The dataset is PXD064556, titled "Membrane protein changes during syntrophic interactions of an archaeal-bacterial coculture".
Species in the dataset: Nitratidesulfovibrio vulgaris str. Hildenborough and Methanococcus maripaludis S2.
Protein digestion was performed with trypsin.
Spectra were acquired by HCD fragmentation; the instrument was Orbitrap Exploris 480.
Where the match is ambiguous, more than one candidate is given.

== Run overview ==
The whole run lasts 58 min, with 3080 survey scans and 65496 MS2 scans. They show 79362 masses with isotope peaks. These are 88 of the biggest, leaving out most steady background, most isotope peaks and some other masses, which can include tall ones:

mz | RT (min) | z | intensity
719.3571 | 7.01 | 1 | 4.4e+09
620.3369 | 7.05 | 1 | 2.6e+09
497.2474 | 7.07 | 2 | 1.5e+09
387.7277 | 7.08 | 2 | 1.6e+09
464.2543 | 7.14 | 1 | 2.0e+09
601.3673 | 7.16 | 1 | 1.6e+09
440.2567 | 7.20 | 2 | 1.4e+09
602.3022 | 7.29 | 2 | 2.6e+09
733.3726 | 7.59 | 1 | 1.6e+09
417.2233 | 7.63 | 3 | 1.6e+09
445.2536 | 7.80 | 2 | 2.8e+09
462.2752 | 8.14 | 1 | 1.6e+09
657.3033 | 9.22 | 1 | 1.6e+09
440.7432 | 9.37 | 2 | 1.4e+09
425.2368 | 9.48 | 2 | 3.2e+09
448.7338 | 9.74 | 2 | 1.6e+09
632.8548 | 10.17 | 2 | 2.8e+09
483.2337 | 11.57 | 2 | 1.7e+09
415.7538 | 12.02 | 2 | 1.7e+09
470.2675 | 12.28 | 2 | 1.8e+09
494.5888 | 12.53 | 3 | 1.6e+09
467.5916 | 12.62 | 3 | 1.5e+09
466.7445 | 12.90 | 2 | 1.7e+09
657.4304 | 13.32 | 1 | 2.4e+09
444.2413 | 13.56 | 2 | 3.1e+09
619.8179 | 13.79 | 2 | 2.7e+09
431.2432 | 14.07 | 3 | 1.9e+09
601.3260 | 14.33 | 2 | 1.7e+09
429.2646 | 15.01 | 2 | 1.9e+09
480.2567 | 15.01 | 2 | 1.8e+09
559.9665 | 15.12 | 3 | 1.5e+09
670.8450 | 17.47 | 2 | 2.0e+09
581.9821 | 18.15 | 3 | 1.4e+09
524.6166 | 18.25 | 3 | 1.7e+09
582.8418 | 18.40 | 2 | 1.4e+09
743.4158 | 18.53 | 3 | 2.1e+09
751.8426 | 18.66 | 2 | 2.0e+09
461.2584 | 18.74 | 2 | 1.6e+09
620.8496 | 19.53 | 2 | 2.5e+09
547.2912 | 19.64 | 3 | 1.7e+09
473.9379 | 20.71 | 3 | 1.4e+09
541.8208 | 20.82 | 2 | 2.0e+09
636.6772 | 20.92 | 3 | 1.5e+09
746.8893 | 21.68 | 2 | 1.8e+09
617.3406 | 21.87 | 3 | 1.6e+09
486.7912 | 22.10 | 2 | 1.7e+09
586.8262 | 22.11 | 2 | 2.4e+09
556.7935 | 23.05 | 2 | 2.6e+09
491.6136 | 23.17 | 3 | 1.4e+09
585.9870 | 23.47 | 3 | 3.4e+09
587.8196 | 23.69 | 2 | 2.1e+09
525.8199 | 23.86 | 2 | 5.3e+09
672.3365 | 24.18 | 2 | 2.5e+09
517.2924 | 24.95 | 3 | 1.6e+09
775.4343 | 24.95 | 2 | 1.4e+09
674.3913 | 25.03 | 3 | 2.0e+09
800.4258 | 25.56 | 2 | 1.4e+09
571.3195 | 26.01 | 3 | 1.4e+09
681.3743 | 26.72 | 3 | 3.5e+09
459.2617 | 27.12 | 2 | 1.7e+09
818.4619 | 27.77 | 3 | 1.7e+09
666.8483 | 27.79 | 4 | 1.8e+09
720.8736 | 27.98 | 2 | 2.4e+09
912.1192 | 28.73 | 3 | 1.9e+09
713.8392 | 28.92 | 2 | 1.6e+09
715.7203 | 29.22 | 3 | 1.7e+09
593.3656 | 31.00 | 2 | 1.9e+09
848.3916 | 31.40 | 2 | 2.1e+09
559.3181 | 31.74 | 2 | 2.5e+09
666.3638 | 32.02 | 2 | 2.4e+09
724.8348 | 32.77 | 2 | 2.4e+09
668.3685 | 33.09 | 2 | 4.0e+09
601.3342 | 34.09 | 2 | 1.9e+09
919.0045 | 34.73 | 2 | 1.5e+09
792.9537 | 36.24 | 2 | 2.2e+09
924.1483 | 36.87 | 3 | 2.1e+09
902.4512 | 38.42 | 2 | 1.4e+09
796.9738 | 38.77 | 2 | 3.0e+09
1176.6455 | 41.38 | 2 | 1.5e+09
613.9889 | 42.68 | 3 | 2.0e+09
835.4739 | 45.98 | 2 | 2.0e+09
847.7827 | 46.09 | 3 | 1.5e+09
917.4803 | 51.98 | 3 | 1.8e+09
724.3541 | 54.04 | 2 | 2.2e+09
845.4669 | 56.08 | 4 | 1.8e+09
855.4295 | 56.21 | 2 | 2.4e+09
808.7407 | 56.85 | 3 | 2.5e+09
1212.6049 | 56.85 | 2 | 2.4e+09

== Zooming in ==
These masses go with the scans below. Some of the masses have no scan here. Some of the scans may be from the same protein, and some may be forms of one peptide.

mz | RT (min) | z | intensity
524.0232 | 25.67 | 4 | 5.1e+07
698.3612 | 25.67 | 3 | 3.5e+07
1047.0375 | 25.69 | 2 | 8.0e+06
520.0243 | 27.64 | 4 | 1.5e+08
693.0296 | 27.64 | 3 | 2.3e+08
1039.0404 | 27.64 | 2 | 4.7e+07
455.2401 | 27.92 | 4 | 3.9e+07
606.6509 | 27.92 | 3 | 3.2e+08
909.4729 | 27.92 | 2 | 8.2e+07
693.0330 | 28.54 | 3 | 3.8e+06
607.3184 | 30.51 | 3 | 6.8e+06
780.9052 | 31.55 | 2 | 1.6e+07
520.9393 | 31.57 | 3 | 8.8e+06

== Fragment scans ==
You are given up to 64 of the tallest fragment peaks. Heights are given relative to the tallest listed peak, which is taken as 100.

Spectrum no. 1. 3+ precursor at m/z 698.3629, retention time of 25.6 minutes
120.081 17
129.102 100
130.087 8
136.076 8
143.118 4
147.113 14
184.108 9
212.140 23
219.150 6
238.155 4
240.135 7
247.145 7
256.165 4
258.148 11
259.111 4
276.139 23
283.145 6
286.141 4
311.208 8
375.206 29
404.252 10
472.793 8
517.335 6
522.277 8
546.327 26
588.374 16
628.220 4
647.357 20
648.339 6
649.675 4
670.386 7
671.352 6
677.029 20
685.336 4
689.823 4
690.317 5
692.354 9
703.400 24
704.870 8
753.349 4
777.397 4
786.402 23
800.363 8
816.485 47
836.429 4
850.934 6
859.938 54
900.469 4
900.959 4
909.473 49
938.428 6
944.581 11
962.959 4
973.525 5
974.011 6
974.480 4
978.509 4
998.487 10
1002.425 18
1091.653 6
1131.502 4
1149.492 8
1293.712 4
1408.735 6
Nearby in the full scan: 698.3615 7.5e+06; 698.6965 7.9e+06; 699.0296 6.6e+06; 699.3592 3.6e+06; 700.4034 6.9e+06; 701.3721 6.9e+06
Plausible peptides:
#1 M[Oxidation]KVFYDSDFKLDALKEK 99%
Marked peaks: y1-18 (129.10), y14^2+ (859.94), b15^2+ (909.47), y7 (816.49), b3 (375.21), y9^2+ (546.33), y6 (703.40), b2-64 (212.14), y13^2+ (786.40), b2 (276.14), y11^2+ (647.36), parent-64^3+ (677.03), b8 (1002.43), Imm-F (120.08), y5 (588.37), y1 (147.11), y2-18 (258.15), y8 (944.58), y3 (404.25), parent-18^3+ (692.35), b3-64 (311.21), y1-17 (130.09), y12^2+ (704.87), b9 (1149.49), Imm-Y (136.08), b6 (800.36), y8^2+ (472.79), b4 (522.28), int VF (247.15), b8-64 (938.43), int VF-28 (219.15), y4 (517.34), y14-18^2+ (850.93), y9 (1091.65), y12 (1408.74), y16^2+ (973.53), b2-17 (259.11), b5 (685.34), y11 (1293.71), y13-18^2+ (777.40), b15-17^2+ (900.96), b12^2+ (753.35)

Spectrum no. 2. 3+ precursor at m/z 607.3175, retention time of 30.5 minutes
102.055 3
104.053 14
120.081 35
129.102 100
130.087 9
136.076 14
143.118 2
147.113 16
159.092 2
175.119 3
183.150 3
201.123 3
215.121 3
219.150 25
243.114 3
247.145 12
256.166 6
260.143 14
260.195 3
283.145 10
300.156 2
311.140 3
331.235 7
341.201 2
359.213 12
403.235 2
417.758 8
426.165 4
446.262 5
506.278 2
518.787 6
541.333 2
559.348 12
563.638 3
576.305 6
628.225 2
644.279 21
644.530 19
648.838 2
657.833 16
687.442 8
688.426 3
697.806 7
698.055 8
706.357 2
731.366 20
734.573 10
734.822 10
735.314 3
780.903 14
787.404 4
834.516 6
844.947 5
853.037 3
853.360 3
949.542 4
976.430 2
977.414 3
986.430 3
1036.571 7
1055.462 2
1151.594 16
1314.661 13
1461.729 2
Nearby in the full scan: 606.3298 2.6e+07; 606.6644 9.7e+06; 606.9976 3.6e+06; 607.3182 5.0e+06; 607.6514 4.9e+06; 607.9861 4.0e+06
Plausible peptides:
#1 MKVFYDSDFKLDALK 99%
Marked peaks: y1-18 (129.10), Imm-F (120.08), int VF-28 (219.15), y12^2+ (731.37), y10 (1151.59), y1 (147.11), y11^2+ (657.83), b2 (260.14), Imm-Y (136.08), y13^2+ (780.90), Imm-M (104.05), y11 (1314.66), y5 (559.35), b3 (359.21), int VF (247.15), int FY-28 (283.15), y1-17 (130.09), y7^2+ (417.76), y6 (687.44), y9 (1036.57), y3 (331.24), y7 (834.52), y10^2+ (576.31), y9^2+ (518.79), y4 (446.26), y14^2+ (844.95), int FYD (426.17), y8 (949.54), b8 (986.43), y2 (260.20), int FY (311.14), y4-17^2+ (215.12), b2-17 (243.11), y14^3+ (563.64), int LDA (300.16), b4 (506.28), y5-18 (541.33), b3-18 (341.20), y12 (1461.73)

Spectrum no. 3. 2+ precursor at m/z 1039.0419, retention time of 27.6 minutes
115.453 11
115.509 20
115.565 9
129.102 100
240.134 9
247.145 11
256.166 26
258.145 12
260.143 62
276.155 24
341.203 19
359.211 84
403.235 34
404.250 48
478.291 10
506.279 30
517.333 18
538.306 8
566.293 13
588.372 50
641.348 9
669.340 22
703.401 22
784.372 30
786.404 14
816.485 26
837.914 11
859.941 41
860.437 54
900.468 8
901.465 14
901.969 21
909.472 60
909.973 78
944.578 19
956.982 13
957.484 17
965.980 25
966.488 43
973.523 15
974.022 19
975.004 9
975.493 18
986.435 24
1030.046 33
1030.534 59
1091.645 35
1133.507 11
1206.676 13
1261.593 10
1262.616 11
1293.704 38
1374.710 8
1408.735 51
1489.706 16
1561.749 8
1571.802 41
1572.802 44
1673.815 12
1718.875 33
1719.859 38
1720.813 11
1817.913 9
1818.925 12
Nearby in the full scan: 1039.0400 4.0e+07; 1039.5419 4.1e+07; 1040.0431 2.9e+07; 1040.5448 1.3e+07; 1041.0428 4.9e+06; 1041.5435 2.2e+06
Against scan 1, the neutral mass is about 16.00 Da lighter. Recurring here: scan 1's y7, y8, y9, y11, y12, y13^2+, y14^2+ and y16^2+. Shifted by that mass: scan 1's b2 to 260.14, b3 to 359.21, b4 to 506.28, b5 to 669.34, b6 to 784.37.
Plausible peptides:
#1 MKVFYDSDFKLDALKEK 99%
Marked peaks: y1-18 (129.10), b3 (359.21), y15^2+ iso1 (909.97), b2 (260.14), y15^2+ (909.47), parent-17^2+ (1030.53), y14^2+ iso1 (860.44), y12 (1408.74), y5 (588.37), y3 (404.25), y13 iso1 (1572.80), b16^2+ iso1 (966.49), y13 (1571.80), y14^2+ (859.94), y11 (1293.70), y9 (1091.65), y14 (1718.88), parent-18^2+ (1030.05), b6 (784.37), b4 (506.28), y7 (816.49), b16^2+ (965.98), y2 (276.16), b8 (986.44), y6 (703.40), b5 (669.34), b15^2+ iso1 (901.97), b3-18 (341.20), y16^2+ iso1 (974.02), y8 (944.58), y4 (517.33), b16-17^2+ (957.48), b12 (1489.71), y16^2+ (973.52), y13^2+ (786.40), b15^2+ (901.47), b16-18^2+ (956.98), y10 (1206.68), y2-18 (258.15), b14 (1673.82), y15 iso1 (1818.93), int VF (247.15), b9 (1133.51), b10 (1261.59), y15 (1817.91), a5 (641.35), y15-18^2+ (900.47), int KVFY (538.31)

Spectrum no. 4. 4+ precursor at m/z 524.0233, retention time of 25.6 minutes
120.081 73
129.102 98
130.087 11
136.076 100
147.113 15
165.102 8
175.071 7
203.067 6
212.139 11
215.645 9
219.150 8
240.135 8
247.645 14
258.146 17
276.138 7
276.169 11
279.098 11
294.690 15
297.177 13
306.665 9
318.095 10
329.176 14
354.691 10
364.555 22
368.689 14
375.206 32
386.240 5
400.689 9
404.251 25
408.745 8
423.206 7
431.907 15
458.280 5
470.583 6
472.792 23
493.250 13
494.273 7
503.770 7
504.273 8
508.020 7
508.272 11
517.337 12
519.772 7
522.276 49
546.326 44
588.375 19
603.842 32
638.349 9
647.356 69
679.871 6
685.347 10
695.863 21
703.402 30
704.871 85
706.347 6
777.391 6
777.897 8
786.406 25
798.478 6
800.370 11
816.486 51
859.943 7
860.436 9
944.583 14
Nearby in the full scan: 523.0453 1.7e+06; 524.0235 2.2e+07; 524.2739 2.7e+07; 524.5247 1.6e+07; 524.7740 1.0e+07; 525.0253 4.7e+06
The same neutral mass as scan 1, in a different charge state and at about the same time. The peaks in common include that scan's y7, y8, y8^2+, y9^2+, y11^2+, y12^2+, y13^2+ and y14^2+.
Plausible peptides:
#1 M[Oxidation]KVFYDSDFKLDALKEK 99%
Marked peaks: Imm-Y (136.08), y1-18 (129.10), y12^2+ (704.87), Imm-F (120.08), y11^2+ (647.36), y7 (816.49), b4 (522.28), y9^2+ (546.33), y10^2+ (603.84), b3 (375.21), y6 (703.40), y13^2+ (786.41), y3 (404.25), y8^2+ (472.79), y9^3+ (364.56), y12-18^2+ (695.86), y5 (588.38), y2-18 (258.15), y5^2+ (294.69), y1 (147.11), y11^3+ (431.91), y8 (944.58), y4 (517.34), int YD (279.10), parent-64^4+ iso1 (508.27), y1-17 (130.09), b2-64 (212.14), b6 (800.37), b5 (685.35), int DSD (318.10), y11-18^2+ (638.35), b6^2+ (400.69), y14^2+ iso1 (860.44), b4-18 (504.27), y7^2+ (408.75), y13-17^2+ (777.90), y14^2+ (859.94), b2 (276.14), parent-64^4+ (508.02), int DS-28 (175.07), parent-17^4+ (519.77), y13-18^2+ (777.39), y7-18 (798.48), int DS (203.07), b4-64 (458.28), y3-18 (386.24)

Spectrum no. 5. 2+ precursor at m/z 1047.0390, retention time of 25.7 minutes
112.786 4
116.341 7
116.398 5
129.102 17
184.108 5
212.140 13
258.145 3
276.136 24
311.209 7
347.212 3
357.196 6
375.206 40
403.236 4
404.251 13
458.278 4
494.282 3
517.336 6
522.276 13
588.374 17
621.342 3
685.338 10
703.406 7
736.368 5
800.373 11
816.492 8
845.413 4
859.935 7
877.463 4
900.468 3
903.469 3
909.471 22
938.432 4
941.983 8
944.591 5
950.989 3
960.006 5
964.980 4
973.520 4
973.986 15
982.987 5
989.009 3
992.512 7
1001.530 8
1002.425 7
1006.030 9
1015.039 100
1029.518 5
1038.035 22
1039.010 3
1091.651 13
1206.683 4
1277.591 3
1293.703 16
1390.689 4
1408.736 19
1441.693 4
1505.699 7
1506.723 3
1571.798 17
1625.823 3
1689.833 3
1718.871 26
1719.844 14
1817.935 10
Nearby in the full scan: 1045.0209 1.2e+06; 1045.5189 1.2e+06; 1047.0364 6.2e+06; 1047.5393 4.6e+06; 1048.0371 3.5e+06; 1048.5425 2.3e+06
Same neutral mass as scan 4, at another charge and at about the same time. Recurring here: scan 4's b6, y3, y4, y5, y6, y7, y8 and y14^2+.
Plausible peptides:
#1 M[Oxidation]KVFYDSDFKLDALKEK 99%
Marked peaks: parent-64^2+ (1015.04), b3 (375.21), y14 (1718.87), b2 (276.14), parent-18^2+ (1038.04), b15^2+ (909.47), y12 (1408.74), y13 (1571.80), y5 (588.37), y1-18 (129.10), y11 (1293.70), b16^2+ (973.99), b2-64 (212.14), y3 (404.25), b4 (522.28), y9 (1091.65), b6 (800.37), b15 (1817.94), b5 (685.34), y7 (816.49), y14^2+ (859.94), y6 (703.41), b3-64 (311.21), b8 (1002.43), b12 (1505.70), b3-18 (357.20), y4 (517.34), y8 (944.59), b6-64 (736.37), y10 (1206.68), b16-18^2+ (964.98), y16^2+ (973.52), b4-64 (458.28), b14^2+ (845.41), b11 (1390.69), b8-64 (938.43), b14 (1689.83), b15-18^2+ (900.47), a3 (347.21), y2-18 (258.15), b10 (1277.59), a4 (494.28), b5-64 (621.34), b14-64 (1625.82)

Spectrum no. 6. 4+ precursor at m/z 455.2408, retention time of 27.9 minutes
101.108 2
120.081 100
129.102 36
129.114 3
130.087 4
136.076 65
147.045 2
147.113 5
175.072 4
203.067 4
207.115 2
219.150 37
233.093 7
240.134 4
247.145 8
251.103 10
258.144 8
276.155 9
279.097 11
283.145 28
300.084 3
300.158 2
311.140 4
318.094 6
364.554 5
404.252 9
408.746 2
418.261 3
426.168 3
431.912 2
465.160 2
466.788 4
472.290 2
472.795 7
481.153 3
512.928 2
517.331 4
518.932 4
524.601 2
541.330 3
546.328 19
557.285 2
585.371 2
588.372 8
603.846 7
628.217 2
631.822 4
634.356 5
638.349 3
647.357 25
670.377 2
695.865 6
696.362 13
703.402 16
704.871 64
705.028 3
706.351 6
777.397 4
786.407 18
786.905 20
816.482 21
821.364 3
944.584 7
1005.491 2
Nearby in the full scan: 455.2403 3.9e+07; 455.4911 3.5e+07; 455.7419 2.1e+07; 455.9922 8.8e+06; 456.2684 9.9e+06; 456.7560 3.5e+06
Against scan 3, the neutral mass is about 259.14 Da lighter. The peaks in common include that scan's y2, y3, y4, y5, y6, y7, y8 and y13^2+. Moved by the same mass: scan 3's b4 to 247.15 (b2 here).
Plausible peptides:
#1 VFYDSDFKLDALKEK 99%
Marked peaks: Imm-F (120.08), Imm-Y (136.08), y12^2+ (704.87), a2 (219.15), y1-18 (129.10), int FY-28 (283.15), y11^2+ (647.36), y7 (816.48), y13^2+ iso1 (786.91), y9^2+ (546.33), y13^2+ (786.41), y6 (703.40), y12-17^2+ (696.36), int YD (279.10), int YD-28 (251.10), y3 (404.25), y2 (276.16), b2 (247.15), y2-18 (258.14), y5 (588.37), y10^2+ (603.85), y8^2+ (472.80), y8 (944.58), int DSD (318.09), y12-18^2+ (695.87), y1 (147.11), y9^3+ (364.55), int FY (311.14), y4 (517.33), y1-17 (130.09), int DS (203.07), int DS-28 (175.07), y13-18^2+ (777.40), int DSD-18 (300.08), y11-18^2+ (638.35), int FYD (426.17), int DSDF (465.16), y13^3+ (524.60), y7^2+ (408.75), y11^3+ (431.91), Imm-K (101.11), int LDA (300.16)

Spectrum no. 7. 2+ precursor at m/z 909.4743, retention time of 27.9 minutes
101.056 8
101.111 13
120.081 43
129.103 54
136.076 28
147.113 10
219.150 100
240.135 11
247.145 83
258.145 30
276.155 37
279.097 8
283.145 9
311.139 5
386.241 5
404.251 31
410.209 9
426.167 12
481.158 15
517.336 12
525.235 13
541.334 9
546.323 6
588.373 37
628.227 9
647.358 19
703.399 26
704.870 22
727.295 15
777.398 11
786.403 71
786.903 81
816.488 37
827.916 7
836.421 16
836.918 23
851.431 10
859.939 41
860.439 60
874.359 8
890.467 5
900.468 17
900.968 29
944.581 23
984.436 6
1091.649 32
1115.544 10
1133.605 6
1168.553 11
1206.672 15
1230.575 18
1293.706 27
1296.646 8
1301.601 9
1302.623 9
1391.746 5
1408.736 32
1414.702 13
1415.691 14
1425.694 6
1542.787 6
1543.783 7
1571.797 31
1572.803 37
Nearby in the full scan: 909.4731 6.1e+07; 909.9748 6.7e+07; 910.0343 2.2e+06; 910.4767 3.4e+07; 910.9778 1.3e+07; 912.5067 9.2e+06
Same neutral mass as scan 6, at another charge and at about the same time. Recurring here: that scan's y5, y6, y7, y8, y9^2+, y11^2+, y12^2+ and y13^2+.
Plausible peptides:
#1 VFYDSDFKLDALKEK 99%
Marked peaks: a2 (219.15), b2 (247.15), y13^2+ iso1 (786.90), y13^2+ (786.40), y14^2+ iso1 (860.44), y1-18 (129.10), Imm-F (120.08), y14^2+ (859.94), y2 (276.16), y5 (588.37), y7 (816.49), y13 iso1 (1572.80), y9 (1091.65), y12 (1408.74), y3 (404.25), y13 (1571.80), y2-18 (258.15), parent-18^2+ iso1 (900.97), Imm-Y (136.08), y11 (1293.71), y6 (703.40), b14^2+ iso1 (836.92), y8 (944.58), y12^2+ (704.87), y11^2+ (647.36), b10 (1230.58), parent-18^2+ (900.47), b14^2+ (836.42), y10 (1206.67), b6 (727.30), int YDSD (481.16), b12 (1414.70), b4 (525.24), y4 (517.34), int FYD (426.17), y13-18^2+ (777.40), y14-17^2+ (851.43), b9 (1115.54), y1 (147.11), int FY-28 (283.15), b3 (410.21), b11 (1301.60), b7 (874.36), int YD (279.10), b13 iso1 (1543.78), b13 (1542.79), y9^2+ (546.32), y3-18 (386.24), int FY (311.14)

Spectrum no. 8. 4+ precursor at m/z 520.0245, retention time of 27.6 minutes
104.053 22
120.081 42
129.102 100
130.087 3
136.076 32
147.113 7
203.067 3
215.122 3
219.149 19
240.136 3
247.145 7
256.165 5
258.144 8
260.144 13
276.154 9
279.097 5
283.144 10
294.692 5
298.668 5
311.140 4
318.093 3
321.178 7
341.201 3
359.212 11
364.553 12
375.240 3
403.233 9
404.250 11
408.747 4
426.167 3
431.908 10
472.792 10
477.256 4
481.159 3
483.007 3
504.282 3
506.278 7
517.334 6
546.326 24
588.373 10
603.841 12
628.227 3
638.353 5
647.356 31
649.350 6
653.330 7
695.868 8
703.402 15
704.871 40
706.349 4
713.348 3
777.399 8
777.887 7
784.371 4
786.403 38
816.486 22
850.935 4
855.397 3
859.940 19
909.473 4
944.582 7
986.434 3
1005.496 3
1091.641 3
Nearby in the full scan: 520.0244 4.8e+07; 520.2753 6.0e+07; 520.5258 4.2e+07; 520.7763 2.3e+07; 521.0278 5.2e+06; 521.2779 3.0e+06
Same neutral mass as scan 3, in a different charge state and at about the same time. Shared peaks include scan 3's y5, y6, y7, y8, y9, y13^2+, y14^2+ and y15^2+.
Plausible peptides:
#1 MKVFYDSDFKLDALKEK 99%
Marked peaks: y1-18 (129.10), Imm-F (120.08), y12^2+ (704.87), y13^2+ (786.40), Imm-Y (136.08), y11^2+ (647.36), y9^2+ (546.33), y7 (816.49), Imm-M (104.05), int VF-28 (219.15), y14^2+ (859.94), y6 (703.40), b2 (260.14), y10^2+ (603.84), y9^3+ (364.55), y3 (404.25), b3 (359.21), y8^2+ (472.79), y5 (588.37), y11^3+ (431.91), int FY-28 (283.14), y2 (276.15), y13-18^2+ (777.40), y12-18^2+ (695.87), y2-18 (258.14), int VF (247.15), y13-17^2+ (777.89), y1 (147.11), y8 (944.58), b4 (506.28), y4 (517.33), y16^3+ (649.35), y5^2+ (294.69), y11-18^2+ (638.35), int YD (279.10), y14-18^2+ (850.94), int FY (311.14), b6 (784.37), y7^2+ (408.75), y15^2+ (909.47), int DS (203.07), y1-17 (130.09), y9 (1091.64), b8 (986.43), int FYD (426.17), b3-18 (341.20), int YDSD (481.16), int DSD (318.09), int KVF (375.24), int DFKL (504.28)

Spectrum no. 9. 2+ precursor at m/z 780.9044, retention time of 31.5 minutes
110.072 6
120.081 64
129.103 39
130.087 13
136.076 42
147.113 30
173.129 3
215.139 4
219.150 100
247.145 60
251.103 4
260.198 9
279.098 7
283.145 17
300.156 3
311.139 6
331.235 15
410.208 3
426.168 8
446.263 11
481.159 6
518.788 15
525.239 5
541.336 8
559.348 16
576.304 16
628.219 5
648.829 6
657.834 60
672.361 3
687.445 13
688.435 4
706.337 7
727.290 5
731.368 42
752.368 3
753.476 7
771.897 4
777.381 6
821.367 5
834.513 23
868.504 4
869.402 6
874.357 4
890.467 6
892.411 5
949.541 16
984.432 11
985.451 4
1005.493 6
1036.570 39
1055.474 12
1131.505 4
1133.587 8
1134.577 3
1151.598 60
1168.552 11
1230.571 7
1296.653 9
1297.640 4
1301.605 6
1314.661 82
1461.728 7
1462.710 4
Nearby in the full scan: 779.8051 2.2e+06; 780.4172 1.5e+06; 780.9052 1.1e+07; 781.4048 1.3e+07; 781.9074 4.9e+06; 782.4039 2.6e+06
Against scan 7, the neutral mass is about 257.14 Da lighter. Shared peaks include scan 7's b2, b3, b4, b6, b7, b10, b11 and y1. Shifted by that mass: scan 7's y4 to 260.20 (y2 here), y5 to 331.24 (y3 here), y6 to 446.26 (y4 here), y7 to 559.35 (y5 here), y8 to 687.45 (y6 here).
Plausible peptides:
#1 VFYDSDFKLDALK 99%
Marked peaks: a2 (219.15), y11 (1314.66), Imm-F (120.08), y10 (1151.60), b2 (247.15), y11^2+ (657.83), y12^2+ (731.37), Imm-Y (136.08), y1-18 (129.10), y9 (1036.57), y1 (147.11), y7 (834.51), int FY-28 (283.15), y5 (559.35), y8 (949.54), y10^2+ (576.30), y3 (331.24), y9^2+ (518.79), y6 (687.45), y1-17 (130.09), y4 (446.26), y11-18 (1296.65), y2 (260.20), y10-18 (1133.59), int FYD (426.17), y5-18 (541.34), y12 (1461.73), b10 (1230.57), int YD (279.10), int YDSD (481.16), int FY (311.14), b11 (1301.61), y11-18^2+ (648.83), b4 (525.24), b6 (727.29), parent-18^2+ (771.90), b7 (874.36), int YD-28 (251.10), y11-17 (1297.64), y10-17 (1134.58), b3 (410.21), int LDA (300.16)

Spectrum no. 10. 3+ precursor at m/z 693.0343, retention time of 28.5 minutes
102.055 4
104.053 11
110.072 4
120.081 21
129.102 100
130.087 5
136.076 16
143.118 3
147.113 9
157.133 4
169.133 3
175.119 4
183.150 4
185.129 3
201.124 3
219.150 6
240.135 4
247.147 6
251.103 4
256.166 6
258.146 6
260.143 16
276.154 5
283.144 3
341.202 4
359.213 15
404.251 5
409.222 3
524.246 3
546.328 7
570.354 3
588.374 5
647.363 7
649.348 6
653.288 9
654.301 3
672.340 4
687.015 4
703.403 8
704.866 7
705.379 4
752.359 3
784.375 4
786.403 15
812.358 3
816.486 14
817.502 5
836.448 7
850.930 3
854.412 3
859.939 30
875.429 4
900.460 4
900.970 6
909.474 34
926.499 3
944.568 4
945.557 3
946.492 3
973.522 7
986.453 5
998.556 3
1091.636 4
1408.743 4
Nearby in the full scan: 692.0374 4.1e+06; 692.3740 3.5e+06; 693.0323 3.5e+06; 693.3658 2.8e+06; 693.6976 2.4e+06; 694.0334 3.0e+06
Same neutral mass as scan 3, at another charge. The peaks in common include scan 3's y5, y6, y7, y12, y13^2+, y14^2+, y15^2+ and y16^2+.
Plausible peptides:
#1 MKVFYDSDFKLDALKEK 99%
Marked peaks: y1-18 (129.10), y15^2+ (909.47), y14^2+ (859.94), Imm-F (120.08), b2 (260.14), Imm-Y (136.08), y13^2+ (786.40), b3 (359.21), y7 (816.49), Imm-M (104.05), y1 (147.11), y6 (703.40), y9^2+ (546.33), y11^2+ (647.36), y12^2+ (704.87), y16^2+ (973.52), y15-17^2+ (900.97), int VF-28 (219.15), y16^3+ (649.35), y2-18 (258.15), int VF (247.15), y3 (404.25), y5 (588.37), y2 (276.15), y1-17 (130.09), int AL-28 (157.13), y12 (1408.74), y15-18^2+ (900.46), Imm-E (102.06), b6 (784.38), b3-18 (341.20), int AL (185.13), y14-18^2+ (850.93)
Probably mixed in: IMGHRQPGEDYKTVHPPLEEMDFVEDYAR (5+), giving y1 (175.12), y3 (409.22), y4 (524.25), y5 (653.29), y6 (752.36)

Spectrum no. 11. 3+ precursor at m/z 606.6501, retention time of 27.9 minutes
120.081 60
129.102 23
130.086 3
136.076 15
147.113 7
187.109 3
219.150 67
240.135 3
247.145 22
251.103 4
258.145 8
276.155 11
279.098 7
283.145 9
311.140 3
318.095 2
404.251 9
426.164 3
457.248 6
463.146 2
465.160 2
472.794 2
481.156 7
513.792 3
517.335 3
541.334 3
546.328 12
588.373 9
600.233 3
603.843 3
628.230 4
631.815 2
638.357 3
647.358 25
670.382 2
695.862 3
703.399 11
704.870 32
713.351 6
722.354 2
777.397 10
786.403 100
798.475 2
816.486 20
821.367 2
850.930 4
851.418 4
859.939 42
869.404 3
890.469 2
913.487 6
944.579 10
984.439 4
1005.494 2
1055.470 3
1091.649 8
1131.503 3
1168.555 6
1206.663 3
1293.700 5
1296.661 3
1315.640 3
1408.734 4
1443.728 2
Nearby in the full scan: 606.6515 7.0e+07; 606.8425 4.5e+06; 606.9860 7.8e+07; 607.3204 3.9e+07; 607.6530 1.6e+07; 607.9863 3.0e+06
Same neutral mass as scan 7, at another charge and at about the same time. Recurring here: scan 7's y9, y9^2+, y11, y11^2+, y12, y12^2+, y13^2+ and y14^2+.
Plausible peptides:
#1 VFYDSDFKLDALKEK 99%
Marked peaks: y13^2+ (786.40), a2 (219.15), Imm-F (120.08), y14^2+ (859.94), y12^2+ (704.87), y11^2+ (647.36), y1-18 (129.10), b2 (247.15), y7 (816.49), Imm-Y (136.08), y9^2+ (546.33), y2 (276.16), y6 (703.40), y13-18^2+ (777.40), y8 (944.58), int FY-28 (283.15), y5 (588.37), y3 (404.25), y9 (1091.65), y2-18 (258.15), int YD (279.10), int YDSD (481.16), y1 (147.11), y11 (1293.70), b8-18 (984.44), y12 (1408.73), y14-18^2+ (850.93), int YD-28 (251.10), y14-17^2+ (851.42), int FYD (426.16), y10^2+ (603.84), y4 (517.34), y11-18^2+ (638.36), y12-18^2+ (695.86), int FY (311.14), y1-17 (130.09), int DSD (318.10), y8^2+ (472.79), int DSDF (465.16), y7-18 (798.48)

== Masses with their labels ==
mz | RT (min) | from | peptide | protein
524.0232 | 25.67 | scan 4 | M[Oxidation]KVFYDSDFKLDALKEK | ilvC
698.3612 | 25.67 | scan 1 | M[Oxidation]KVFYDSDFKLDALKEK | ilvC
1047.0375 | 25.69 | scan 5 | M[Oxidation]KVFYDSDFKLDALKEK | ilvC
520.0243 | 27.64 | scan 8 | MKVFYDSDFKLDALKEK | ilvC
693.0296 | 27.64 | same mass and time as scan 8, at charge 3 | MKVFYDSDFKLDALKEK | ilvC
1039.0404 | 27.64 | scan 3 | MKVFYDSDFKLDALKEK | ilvC
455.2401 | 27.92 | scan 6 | VFYDSDFKLDALKEK | ilvC
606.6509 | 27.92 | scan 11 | VFYDSDFKLDALKEK | ilvC
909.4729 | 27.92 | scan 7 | VFYDSDFKLDALKEK | ilvC
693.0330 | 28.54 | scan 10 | MKVFYDSDFKLDALKEK | ilvC
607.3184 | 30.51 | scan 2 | MKVFYDSDFKLDALK | ilvC
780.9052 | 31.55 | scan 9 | VFYDSDFKLDALK | ilvC
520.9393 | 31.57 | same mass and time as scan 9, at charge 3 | VFYDSDFKLDALK | ilvC

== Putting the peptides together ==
- Scans 1, 2, 3, 4, 5, 6, 7, 8, 9, 10 and 11: 4 peptides of Ketol-acid reductoisomerase (NADP(+)) (ilvC, Q6LZH4). These scans cover residues 1-17 of its 330 residues.